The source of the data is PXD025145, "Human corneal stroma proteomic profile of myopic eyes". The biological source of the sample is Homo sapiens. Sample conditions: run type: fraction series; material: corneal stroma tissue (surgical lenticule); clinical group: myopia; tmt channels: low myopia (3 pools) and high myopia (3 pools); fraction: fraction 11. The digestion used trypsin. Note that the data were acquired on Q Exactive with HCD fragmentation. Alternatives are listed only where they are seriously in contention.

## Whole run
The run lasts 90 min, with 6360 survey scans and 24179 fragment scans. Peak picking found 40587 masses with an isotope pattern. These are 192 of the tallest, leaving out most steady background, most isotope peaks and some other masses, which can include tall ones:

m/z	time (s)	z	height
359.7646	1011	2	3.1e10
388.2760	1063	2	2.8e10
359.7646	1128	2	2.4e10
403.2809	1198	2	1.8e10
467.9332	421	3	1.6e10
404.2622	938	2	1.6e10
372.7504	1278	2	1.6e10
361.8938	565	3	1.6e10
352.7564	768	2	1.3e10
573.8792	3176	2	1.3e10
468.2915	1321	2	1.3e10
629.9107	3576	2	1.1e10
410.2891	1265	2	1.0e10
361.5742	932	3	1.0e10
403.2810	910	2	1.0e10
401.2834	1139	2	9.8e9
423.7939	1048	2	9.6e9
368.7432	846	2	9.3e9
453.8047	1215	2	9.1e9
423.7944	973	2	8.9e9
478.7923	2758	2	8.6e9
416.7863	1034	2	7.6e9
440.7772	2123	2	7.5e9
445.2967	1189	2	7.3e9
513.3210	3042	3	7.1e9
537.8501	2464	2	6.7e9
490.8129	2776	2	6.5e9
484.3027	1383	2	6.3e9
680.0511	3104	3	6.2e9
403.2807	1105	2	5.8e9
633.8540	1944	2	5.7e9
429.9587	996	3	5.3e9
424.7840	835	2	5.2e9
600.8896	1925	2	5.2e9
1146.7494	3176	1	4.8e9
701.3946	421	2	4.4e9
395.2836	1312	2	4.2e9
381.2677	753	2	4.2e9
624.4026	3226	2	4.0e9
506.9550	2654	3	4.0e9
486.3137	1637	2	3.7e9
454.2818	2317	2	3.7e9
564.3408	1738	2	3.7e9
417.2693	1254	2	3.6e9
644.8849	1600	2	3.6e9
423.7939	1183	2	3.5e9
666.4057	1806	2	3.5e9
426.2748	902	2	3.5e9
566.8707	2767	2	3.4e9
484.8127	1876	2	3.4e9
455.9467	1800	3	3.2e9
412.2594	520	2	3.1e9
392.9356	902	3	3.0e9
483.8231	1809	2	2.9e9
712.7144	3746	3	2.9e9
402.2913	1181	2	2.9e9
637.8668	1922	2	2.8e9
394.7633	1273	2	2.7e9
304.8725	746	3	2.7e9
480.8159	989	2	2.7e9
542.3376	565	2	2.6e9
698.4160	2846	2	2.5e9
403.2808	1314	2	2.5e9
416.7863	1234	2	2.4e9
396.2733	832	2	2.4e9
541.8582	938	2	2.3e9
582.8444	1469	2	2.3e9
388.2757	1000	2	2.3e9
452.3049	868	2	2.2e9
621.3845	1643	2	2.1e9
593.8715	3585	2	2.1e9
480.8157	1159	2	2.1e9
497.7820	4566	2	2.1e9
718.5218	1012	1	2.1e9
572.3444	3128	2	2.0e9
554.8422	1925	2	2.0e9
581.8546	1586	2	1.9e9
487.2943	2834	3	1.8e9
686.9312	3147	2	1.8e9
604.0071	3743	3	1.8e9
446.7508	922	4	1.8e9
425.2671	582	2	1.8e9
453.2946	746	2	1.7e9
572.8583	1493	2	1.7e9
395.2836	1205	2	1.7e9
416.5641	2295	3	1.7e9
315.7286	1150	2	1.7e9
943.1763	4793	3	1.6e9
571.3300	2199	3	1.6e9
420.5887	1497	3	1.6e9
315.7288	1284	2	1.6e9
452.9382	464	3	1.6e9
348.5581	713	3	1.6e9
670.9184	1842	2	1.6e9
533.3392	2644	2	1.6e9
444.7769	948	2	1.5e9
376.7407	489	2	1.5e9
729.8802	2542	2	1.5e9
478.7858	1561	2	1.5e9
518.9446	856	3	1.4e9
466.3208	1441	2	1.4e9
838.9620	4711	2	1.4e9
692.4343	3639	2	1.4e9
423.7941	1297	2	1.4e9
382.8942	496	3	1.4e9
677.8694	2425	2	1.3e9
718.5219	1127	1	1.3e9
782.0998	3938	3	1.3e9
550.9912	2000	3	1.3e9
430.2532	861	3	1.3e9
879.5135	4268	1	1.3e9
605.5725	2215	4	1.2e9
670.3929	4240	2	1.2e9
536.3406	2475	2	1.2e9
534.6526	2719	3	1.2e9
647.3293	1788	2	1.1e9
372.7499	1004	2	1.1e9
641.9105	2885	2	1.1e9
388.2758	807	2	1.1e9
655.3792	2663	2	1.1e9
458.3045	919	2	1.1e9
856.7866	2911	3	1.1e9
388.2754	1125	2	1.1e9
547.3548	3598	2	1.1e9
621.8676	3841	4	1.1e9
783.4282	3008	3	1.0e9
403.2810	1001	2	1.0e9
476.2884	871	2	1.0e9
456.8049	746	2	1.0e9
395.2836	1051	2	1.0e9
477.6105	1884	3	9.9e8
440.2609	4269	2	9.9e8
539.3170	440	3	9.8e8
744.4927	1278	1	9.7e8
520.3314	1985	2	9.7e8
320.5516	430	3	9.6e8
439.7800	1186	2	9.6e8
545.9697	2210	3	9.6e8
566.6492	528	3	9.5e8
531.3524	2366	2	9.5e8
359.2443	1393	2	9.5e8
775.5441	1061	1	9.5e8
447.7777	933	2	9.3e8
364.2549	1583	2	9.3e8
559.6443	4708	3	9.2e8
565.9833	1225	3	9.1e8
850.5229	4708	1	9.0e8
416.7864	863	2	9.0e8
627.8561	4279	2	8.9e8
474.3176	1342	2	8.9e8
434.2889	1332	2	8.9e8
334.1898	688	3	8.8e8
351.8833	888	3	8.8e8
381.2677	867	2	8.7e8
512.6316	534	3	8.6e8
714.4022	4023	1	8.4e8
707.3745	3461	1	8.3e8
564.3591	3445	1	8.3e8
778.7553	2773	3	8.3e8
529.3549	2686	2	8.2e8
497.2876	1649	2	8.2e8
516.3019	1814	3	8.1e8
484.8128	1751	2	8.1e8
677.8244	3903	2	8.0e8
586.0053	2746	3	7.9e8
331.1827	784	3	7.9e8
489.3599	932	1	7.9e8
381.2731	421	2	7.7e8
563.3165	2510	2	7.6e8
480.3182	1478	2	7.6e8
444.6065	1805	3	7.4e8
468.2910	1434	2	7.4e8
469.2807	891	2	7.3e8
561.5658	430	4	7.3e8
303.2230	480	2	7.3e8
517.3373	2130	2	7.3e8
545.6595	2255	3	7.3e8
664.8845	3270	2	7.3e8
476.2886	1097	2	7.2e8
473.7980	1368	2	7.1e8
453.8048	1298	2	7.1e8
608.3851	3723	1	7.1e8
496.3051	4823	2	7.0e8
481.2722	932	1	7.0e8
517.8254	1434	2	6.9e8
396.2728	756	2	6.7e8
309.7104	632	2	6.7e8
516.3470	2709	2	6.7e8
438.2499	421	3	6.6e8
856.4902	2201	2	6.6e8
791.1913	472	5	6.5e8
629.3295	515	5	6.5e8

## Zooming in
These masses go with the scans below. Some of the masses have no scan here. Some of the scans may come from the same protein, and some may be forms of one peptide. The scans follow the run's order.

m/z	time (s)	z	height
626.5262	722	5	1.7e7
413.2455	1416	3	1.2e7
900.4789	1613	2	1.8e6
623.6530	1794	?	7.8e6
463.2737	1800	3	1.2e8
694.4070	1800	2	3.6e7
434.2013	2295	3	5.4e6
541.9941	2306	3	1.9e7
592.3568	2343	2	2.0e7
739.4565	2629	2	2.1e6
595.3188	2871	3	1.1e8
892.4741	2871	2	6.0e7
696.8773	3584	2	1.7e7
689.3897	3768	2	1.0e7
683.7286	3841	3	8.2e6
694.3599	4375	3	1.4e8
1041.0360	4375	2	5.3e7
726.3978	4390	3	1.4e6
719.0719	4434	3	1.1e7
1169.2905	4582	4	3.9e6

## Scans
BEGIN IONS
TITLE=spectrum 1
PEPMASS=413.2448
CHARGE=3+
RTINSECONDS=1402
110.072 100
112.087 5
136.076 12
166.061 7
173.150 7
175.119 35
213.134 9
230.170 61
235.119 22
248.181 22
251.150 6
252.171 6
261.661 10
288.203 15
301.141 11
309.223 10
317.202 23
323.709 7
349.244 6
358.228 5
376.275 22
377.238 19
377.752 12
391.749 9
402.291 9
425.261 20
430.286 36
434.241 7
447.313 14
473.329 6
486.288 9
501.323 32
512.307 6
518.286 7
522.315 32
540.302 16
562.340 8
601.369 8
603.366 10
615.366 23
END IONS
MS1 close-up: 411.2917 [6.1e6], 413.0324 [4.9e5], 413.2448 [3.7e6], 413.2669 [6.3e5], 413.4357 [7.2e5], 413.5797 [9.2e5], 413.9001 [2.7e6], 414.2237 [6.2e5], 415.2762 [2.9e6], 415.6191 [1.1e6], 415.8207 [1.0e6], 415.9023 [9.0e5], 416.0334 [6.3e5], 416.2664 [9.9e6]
Putative IDs:
  (tmt)-SLANTPHLR | 0.99
Protein: Decorin (DCN, P07585)
Assigned peaks: 110.07 [imm(H)]; 112.09 [imm(R-NH3)]; 175.12 [y1]; 213.13 [y3 2+]; 230.17 [whole tag]; 235.12 [internal PH]; 251.15 [internal HL]; 261.66 [y4 2+]; 288.20 [y2]; 317.20 [b1]; 402.29 [a2]; 425.26 [y3]; 430.29 [b2]; 473.33 [a3]; 501.32 [b3]; 522.32 [y4]; 615.37 [b4]

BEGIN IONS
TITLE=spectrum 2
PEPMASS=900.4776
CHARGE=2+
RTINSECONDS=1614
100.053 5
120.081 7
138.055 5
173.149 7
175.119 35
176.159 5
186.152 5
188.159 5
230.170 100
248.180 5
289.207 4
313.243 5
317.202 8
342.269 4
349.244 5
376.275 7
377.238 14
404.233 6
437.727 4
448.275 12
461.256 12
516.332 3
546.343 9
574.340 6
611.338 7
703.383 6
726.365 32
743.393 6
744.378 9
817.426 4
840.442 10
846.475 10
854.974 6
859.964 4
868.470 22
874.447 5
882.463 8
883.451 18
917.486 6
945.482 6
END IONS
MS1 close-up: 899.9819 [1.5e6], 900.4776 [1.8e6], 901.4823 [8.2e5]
Putative IDs:
  (tmt)-SSGIENGAFQGM(ox)K(tmt) | 0.90
Protein: Decorin (DCN, P07585)
Assigned peaks: 120.08 [imm(F)]; 230.17 [whole tag]; 289.21 [a1]; 317.20 [b1]; 376.28 [y1]; 404.23 [b2]; 461.26 [b3]; 516.33 [y3-CH4SO]; 546.34 [a4]; 574.34 [b4]; 703.38 [b5]; 817.43 [b6]; 868.47 [precursor-CH4SO 2+]; 874.45 [b7]; 917.49 [a8]; 945.48 [b8]

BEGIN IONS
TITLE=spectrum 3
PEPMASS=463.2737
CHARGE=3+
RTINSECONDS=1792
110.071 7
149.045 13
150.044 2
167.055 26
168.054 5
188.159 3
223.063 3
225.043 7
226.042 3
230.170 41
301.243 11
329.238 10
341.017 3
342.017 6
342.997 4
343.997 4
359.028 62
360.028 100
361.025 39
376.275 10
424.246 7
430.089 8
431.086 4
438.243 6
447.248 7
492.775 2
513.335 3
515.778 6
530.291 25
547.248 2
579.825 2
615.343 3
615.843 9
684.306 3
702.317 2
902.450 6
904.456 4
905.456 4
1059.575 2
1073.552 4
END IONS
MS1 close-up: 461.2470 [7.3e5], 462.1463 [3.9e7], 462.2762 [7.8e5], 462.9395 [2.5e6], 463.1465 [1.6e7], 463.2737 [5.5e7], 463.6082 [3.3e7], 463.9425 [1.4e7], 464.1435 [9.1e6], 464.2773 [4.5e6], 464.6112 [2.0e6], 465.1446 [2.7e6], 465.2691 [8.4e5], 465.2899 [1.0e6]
Putative IDs: unknown

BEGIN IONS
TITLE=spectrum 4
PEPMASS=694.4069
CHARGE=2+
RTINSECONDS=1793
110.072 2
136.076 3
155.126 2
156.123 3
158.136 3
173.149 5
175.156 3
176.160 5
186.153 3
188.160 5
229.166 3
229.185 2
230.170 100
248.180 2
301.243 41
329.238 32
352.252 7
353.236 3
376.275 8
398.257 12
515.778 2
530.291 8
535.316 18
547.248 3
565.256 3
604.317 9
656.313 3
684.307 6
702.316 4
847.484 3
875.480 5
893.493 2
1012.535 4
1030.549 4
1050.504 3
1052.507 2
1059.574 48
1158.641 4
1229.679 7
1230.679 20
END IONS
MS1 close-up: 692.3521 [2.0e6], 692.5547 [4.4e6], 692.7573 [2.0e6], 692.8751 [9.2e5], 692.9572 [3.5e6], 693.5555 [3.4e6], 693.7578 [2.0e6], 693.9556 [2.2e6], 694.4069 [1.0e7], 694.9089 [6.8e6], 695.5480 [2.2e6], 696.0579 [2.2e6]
Putative IDs: no reliable match

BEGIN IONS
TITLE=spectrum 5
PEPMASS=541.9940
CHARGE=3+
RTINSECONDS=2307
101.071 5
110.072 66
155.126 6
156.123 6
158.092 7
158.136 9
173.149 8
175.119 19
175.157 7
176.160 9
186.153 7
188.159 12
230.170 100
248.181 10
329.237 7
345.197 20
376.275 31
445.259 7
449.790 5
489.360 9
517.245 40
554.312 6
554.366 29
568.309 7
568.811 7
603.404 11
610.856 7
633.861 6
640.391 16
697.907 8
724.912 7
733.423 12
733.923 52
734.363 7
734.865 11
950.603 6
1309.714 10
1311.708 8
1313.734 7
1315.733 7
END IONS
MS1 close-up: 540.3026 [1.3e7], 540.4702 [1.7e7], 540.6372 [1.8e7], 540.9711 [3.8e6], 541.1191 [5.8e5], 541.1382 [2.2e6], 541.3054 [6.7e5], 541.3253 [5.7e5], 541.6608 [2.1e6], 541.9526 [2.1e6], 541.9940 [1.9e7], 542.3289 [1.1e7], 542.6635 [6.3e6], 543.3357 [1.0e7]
Putative IDs:
  (tmt)-DGDFK(tmt)NLK(tmt) | 0.98
Protein: Decorin (DCN, P07585)
Assigned peaks: 230.17 [whole tag]; 345.20 [b1]; 376.28 [y1]; 489.36 [y2]; 517.25 [b3]; 554.37 [y5 2+]; 568.31 [b6 2+]; 568.81 [b6 2+ isotope]; 603.40 [y3]; 640.39 [y7 2+]

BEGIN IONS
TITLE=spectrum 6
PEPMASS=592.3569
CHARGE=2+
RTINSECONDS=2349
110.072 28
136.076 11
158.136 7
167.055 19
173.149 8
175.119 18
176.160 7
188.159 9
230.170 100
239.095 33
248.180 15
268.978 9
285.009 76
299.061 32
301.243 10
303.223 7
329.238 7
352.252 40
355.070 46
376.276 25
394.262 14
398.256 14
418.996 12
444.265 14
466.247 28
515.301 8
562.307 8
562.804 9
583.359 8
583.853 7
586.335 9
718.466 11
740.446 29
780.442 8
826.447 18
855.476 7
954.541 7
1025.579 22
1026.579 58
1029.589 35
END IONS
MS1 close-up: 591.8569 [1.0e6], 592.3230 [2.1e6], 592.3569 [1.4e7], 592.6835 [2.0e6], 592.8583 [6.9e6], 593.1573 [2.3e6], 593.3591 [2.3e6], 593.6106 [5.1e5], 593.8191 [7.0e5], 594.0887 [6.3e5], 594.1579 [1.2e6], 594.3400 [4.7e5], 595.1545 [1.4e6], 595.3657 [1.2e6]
Putative IDs: not identified

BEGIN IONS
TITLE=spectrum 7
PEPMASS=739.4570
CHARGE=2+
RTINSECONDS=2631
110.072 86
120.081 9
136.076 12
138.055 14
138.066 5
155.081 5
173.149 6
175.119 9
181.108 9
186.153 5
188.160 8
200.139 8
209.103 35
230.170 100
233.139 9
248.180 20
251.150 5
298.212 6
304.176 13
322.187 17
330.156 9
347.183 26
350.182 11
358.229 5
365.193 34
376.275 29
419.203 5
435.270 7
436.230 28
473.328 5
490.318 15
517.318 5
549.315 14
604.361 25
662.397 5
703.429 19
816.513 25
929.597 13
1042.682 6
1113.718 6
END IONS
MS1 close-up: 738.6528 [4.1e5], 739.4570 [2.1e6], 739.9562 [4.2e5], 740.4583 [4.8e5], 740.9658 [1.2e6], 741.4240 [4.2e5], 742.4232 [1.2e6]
Putative IDs:
  NLHALILVNNK(tmt) | 0.99
Protein: Decorin (DCN, P07585)
Assigned peaks: 110.07 [imm(H)]; 181.11 [internal HA-CO]; 200.14 [a2]; 209.10 [internal HA]; 230.17 [whole tag]; 251.15 [internal LH]; 298.21 [internal ALI]; 322.19 [internal LHA]; 347.18 [b3-H2O]; 365.19 [b3]; 376.28 [y1]; 419.20 [b4-NH3]; 435.27 [internal LHAL]; 436.23 [b4]; 490.32 [y2]; 549.32 [b5]; 604.36 [y3]; 662.40 [b6]; 703.43 [y4]; 816.51 [y5]; 929.60 [y6]; 1042.68 [y7]; 1113.72 [y8]

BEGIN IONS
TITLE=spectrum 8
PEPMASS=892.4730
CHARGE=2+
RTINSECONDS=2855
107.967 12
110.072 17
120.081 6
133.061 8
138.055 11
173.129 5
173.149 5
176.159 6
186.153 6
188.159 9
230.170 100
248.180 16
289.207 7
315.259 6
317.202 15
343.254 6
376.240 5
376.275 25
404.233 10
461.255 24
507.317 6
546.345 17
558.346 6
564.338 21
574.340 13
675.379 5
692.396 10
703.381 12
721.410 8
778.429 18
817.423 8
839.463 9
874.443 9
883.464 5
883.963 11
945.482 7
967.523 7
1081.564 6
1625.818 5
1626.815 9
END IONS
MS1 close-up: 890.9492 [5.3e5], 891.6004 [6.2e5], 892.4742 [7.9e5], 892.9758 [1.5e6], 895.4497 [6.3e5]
Against scan 2, the neutral mass is about 16.01 Da lighter. Recurring here: scan 2's b2, b3, b4, b5, b6, b7, b8 and y1.
Putative IDs:
  (tmt)-SSGIENGAFQGMK(tmt) | 0.99
Protein: Decorin (DCN, P07585)
Assigned peaks: 120.08 [imm(F)]; 230.17 [whole tag]; 289.21 [a1]; 317.20 [b1]; 376.24 [a2]; 376.28 [y1]; 404.23 [b2]; 461.26 [b3]; 507.32 [y2]; 546.35 [a4]; 564.34 [y3]; 574.34 [b4]; 692.40 [y4]; 703.38 [b5]; 817.42 [b6]; 839.46 [y5]; 874.44 [b7]; 883.46 [precursor-H2O 2+]; 883.96 [precursor-NH3 2+]; 945.48 [b8]; 967.52 [y7]; 1081.56 [y8]

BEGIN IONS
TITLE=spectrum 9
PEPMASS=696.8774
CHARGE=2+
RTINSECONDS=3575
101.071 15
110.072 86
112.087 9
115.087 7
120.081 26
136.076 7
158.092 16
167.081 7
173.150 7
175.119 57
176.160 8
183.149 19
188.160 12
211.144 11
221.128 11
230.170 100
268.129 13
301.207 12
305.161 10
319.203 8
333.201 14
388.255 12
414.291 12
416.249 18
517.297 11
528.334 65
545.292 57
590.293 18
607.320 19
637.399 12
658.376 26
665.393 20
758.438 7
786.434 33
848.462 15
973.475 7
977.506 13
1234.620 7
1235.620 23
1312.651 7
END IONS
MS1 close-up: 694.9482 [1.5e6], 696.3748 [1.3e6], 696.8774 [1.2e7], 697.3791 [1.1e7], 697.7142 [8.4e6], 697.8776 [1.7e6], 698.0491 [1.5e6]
Putative IDs:
  (tmt)-WEIQPSTFR | 0.99
Protein: Decorin (DCN, P07585)
Assigned peaks: 101.07 [imm(Q)]; 112.09 [imm(R-NH3)]; 120.08 [imm(F)]; 158.09 [y1-NH3]; 175.12 [y1]; 230.17 [whole tag]; 305.16 [y2-NH3]; 388.26 [a1]; 416.25 [b1]; 517.30 [a2]; 545.29 [b2]; 590.29 [y5-NH3]; 607.32 [y5]; 658.38 [b3]; 758.44 [a4]; 786.43 [b4]; 848.46 [y7]; 977.51 [y8]

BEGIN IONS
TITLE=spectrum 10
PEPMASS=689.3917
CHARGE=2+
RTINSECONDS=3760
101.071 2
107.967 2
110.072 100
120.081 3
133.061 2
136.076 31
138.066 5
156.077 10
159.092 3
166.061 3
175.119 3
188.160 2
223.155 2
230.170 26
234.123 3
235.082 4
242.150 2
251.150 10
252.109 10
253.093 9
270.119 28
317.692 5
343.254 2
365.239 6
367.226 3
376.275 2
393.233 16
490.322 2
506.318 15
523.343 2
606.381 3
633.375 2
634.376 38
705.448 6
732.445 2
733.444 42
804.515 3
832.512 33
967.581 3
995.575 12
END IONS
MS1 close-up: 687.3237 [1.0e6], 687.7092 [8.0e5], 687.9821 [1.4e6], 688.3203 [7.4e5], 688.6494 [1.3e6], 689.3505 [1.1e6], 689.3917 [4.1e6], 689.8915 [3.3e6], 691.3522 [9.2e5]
Putative IDs:
  (tmt)-YIQVVYLHN | 0.99
Protein: Decorin (DCN, P07585)
Assigned peaks: 101.07 [imm(Q)]; 110.07 [imm(H)]; 133.06 [y1]; 136.08 [imm(Y)]; 223.16 [internal LH-CO]; 230.17 [whole tag]; 242.15 [internal IQ]; 251.15 [internal LH]; 252.11 [y2-H2O]; 253.09 [y2-NH3]; 270.12 [y2]; 365.24 [a1]; 393.23 [b1]; 506.32 [b2]; 606.38 [a3]; 634.38 [b3]; 705.45 [a4]; 733.44 [b4]; 804.52 [a5]; 832.51 [b5]; 967.58 [a6]; 995.58 [b6]

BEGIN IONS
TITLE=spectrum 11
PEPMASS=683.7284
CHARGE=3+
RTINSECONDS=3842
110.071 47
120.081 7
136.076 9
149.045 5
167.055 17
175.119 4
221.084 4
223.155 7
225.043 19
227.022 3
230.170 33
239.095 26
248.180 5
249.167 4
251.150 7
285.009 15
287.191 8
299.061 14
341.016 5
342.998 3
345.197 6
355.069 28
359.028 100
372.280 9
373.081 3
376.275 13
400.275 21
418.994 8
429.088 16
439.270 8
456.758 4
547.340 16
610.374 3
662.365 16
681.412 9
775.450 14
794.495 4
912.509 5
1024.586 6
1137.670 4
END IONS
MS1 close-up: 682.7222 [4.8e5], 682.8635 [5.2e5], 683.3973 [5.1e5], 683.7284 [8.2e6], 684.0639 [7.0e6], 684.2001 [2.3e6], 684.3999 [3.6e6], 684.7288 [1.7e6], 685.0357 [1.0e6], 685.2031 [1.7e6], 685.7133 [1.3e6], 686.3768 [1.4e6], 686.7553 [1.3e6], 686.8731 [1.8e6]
Putative IDs:
  (tmt)-GLPPSLTELHLDGNK(tmt) | 0.99
Protein: Decorin (DCN, P07585)
Assigned peaks: 110.07 [imm(H)]; 230.17 [whole tag]; 287.19 [b1]; 372.28 [a2]; 376.28 [y1]; 400.28 [b2]; 456.76 [y6 2+]; 547.34 [y3]; 662.37 [y4]; 681.41 [b5]; 775.45 [y5]; 794.50 [b6]; 912.51 [y6]; 1024.59 [b8]; 1137.67 [b9]

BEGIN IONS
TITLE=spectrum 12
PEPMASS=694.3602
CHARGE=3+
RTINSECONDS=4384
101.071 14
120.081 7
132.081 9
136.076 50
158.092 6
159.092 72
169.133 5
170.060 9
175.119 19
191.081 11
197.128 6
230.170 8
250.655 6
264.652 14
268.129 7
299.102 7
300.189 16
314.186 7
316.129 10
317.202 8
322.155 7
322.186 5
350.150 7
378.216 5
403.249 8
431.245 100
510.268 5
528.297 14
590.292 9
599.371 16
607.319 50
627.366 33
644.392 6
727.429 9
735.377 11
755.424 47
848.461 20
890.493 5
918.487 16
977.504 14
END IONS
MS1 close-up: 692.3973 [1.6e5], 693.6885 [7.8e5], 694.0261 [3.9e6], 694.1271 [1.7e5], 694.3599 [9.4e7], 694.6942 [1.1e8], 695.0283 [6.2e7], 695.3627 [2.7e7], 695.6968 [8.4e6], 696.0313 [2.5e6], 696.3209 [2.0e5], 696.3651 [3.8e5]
Compared with scan 9, the neutral mass is about 688.32 Da heavier. The peaks in common include scan 9's y1, y5, y7 and y8.
Putative IDs:
  (tmt)-SNPVQYWEIQPSTFR | 0.99
Protein: Decorin (DCN, P07585)
Assigned peaks: 101.07 [imm(Q)]; 120.08 [imm(F)]; 136.08 [imm(Y)]; 158.09 [y1-NH3]; 159.09 [imm(W)]; 169.13 [internal PV-CO]; 175.12 [y1]; 197.13 [internal PV]; 230.17 [whole tag]; 316.13 [internal WE]; 317.20 [b1]; 322.16 [internal YW-CO]; 322.19 [y2]; 350.15 [internal YW]; 403.25 [a2]; 431.25 [b2]; 510.27 [y4]; 528.30 [b3]; 590.29 [y5-NH3]; 599.37 [a4]; 607.32 [y5]; 627.37 [b4]; 727.43 [a5]; 735.38 [y6]; 755.42 [b5]; 848.46 [y7]; 890.49 [a6]; 918.49 [b6]; 977.50 [y8]

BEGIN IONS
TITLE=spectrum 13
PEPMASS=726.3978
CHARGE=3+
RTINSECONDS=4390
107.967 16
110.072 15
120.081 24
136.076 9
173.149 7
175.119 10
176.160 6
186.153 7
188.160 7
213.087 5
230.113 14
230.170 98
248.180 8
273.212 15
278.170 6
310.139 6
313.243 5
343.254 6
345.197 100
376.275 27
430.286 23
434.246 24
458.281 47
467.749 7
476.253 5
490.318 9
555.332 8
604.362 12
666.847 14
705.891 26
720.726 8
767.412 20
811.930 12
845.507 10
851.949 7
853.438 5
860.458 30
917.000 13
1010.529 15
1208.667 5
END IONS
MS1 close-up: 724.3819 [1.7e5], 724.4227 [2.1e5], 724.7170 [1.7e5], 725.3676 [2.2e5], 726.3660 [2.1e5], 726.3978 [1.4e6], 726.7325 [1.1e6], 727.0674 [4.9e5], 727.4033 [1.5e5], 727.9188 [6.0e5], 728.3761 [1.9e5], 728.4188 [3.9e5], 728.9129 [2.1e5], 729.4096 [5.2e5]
Putative IDs:
  (tmt)-DLPPDTTLLDLQNNK(tmt) and a sodium ion in place of a proton (+21.982 Da), position not fixed by the fragments | 0.90
Protein: Decorin (DCN, P07585)
Assigned peaks: 213.09 [internal PD]; 230.17 [whole tag]; 310.14 [internal PPD]; 345.20 [b1]; 376.28 [y1]; 430.29 [a2]; 458.28 [b2]; 490.32 [y2]; 555.33 [b3]; 604.36 [y3]; 705.89 [y10 2+]; 720.73 [precursor-NH3 3+]; 767.41 [b5]; 811.93 [y12 2+]; 845.51 [y5]; 851.95 [y13-NH3 2+]; 860.46 [y13 2+]; 917.00 [y14 2+]

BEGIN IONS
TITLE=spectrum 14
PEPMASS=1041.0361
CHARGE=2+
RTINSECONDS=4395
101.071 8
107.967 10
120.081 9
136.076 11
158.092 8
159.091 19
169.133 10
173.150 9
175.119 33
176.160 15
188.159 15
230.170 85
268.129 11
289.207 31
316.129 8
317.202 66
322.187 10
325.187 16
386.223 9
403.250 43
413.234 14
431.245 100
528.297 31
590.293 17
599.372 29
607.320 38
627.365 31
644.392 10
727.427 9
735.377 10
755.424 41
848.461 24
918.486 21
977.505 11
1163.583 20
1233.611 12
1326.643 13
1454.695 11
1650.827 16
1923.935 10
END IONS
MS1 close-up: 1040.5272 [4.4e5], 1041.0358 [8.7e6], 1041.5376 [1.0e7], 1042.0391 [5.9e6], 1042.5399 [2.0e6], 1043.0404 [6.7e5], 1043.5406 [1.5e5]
The same neutral mass as scan 12, in a different charge state and at about the same time. The peaks in common include scan 12's b5, b6, y1, y2, y5, y6, y7 and y8.
Putative IDs:
  (tmt)-SNPVQYWEIQPSTFR | 0.99
Protein: Decorin (DCN, P07585)
Assigned peaks: 101.07 [imm(Q)]; 120.08 [imm(F)]; 136.08 [imm(Y)]; 158.09 [y1-NH3]; 159.09 [imm(W)]; 175.12 [y1]; 230.17 [whole tag]; 289.21 [a1]; 316.13 [internal WE]; 317.20 [b1]; 322.19 [y2]; 325.19 [internal PVQ]; 403.25 [a2]; 413.23 [b2-H2O]; 431.25 [b2]; 528.30 [b3]; 590.29 [y5-NH3]; 599.37 [a4]; 607.32 [y5]; 627.37 [b4]; 727.43 [a5]; 735.38 [y6]; 755.42 [b5]; 848.46 [y7]; 918.49 [b6]; 977.51 [y8]; 1163.58 [y9]; 1233.61 [b8]; 1326.64 [y10]; 1454.70 [y11]; 1650.83 [y13]

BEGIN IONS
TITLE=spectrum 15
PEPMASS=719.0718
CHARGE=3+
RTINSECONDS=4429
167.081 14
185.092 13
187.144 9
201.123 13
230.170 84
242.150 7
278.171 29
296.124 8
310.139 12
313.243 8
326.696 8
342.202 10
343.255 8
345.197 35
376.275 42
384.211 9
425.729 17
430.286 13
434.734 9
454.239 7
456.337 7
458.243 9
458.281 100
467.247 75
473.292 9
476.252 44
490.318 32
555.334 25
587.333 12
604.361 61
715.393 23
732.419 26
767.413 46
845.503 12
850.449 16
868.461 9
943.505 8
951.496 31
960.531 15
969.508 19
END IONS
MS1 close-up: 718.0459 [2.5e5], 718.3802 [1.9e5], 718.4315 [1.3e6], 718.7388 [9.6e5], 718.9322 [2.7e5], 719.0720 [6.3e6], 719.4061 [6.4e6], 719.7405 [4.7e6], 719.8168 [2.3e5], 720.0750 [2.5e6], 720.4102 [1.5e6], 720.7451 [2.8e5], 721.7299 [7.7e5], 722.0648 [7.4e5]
Compared with scan 13, the neutral mass is about 21.98 Da lighter. The peaks in common include that scan's b1, b2, b3, b5, y1, y2, y3 and y5.
Putative IDs:
  (tmt)-DLPPDTTLLDLQNNK(tmt) | 0.99
Protein: Decorin (DCN, P07585)
Assigned peaks: 230.17 [whole tag]; 242.15 [internal LQ]; 310.14 [internal PPD]; 342.20 [internal LLD]; 345.20 [b1]; 376.28 [y1]; 430.29 [a2]; 458.28 [b2]; 473.29 [y2-NH3]; 490.32 [y2]; 555.33 [b3]; 587.33 [y3-NH3]; 604.36 [y3]; 715.39 [y4-NH3]; 732.42 [y4]; 767.41 [b5]; 845.50 [y5]; 850.45 [b6-H2O]; 868.46 [b6]; 943.51 [y6-NH3]; 951.50 [b7-H2O]; 960.53 [y6]; 969.51 [b7]

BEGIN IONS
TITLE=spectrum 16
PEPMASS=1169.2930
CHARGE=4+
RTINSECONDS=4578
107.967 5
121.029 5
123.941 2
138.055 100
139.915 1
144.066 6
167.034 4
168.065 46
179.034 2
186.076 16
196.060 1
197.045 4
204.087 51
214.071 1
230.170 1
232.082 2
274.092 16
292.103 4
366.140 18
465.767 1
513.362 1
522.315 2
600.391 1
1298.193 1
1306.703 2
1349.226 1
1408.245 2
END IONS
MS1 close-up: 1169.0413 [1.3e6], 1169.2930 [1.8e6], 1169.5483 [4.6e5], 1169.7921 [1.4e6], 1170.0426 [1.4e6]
Putative IDs: no confident match

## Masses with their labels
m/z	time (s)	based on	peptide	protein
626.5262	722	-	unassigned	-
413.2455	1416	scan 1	(tmt)-SLANTPHLR	DCN
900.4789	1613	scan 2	(tmt)-SSGIENGAFQGM(ox)K(tmt)	DCN
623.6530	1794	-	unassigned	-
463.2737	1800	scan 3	unassigned	-
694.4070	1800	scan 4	unassigned	-
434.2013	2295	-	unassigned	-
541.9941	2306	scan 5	(tmt)-DGDFK(tmt)NLK(tmt)	DCN
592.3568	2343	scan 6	unassigned	-
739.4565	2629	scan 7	NLHALILVNNK(tmt)	DCN
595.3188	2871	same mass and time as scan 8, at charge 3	(tmt)-SSGIENGAFQGMK(tmt)	DCN
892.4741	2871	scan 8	(tmt)-SSGIENGAFQGMK(tmt)	DCN
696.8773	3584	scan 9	(tmt)-WEIQPSTFR	DCN
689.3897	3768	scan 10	(tmt)-YIQVVYLHN	DCN
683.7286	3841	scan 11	(tmt)-GLPPSLTELHLDGNK(tmt)	DCN
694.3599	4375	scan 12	(tmt)-SNPVQYWEIQPSTFR	DCN
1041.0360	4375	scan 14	(tmt)-SNPVQYWEIQPSTFR	DCN
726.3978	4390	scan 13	(tmt)-DLPPDTTLLDLQNNK(tmt) with a sodium ion in place of a proton (+21.982 Da); the site is not settled	DCN
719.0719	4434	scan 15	(tmt)-DLPPDTTLLDLQNNK(tmt)	DCN
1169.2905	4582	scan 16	unassigned	-

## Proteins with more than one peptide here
- Scans 1, 2, 5, 7, 8, 9, 10, 11, 12, 13, 14 and 15: 9 peptides of Decorin (DCN, P07585). These scans cover residues 78-92, 98-116, 188-200, 218-232, 264-272, 293-301 and 331-345 of its 359 residues.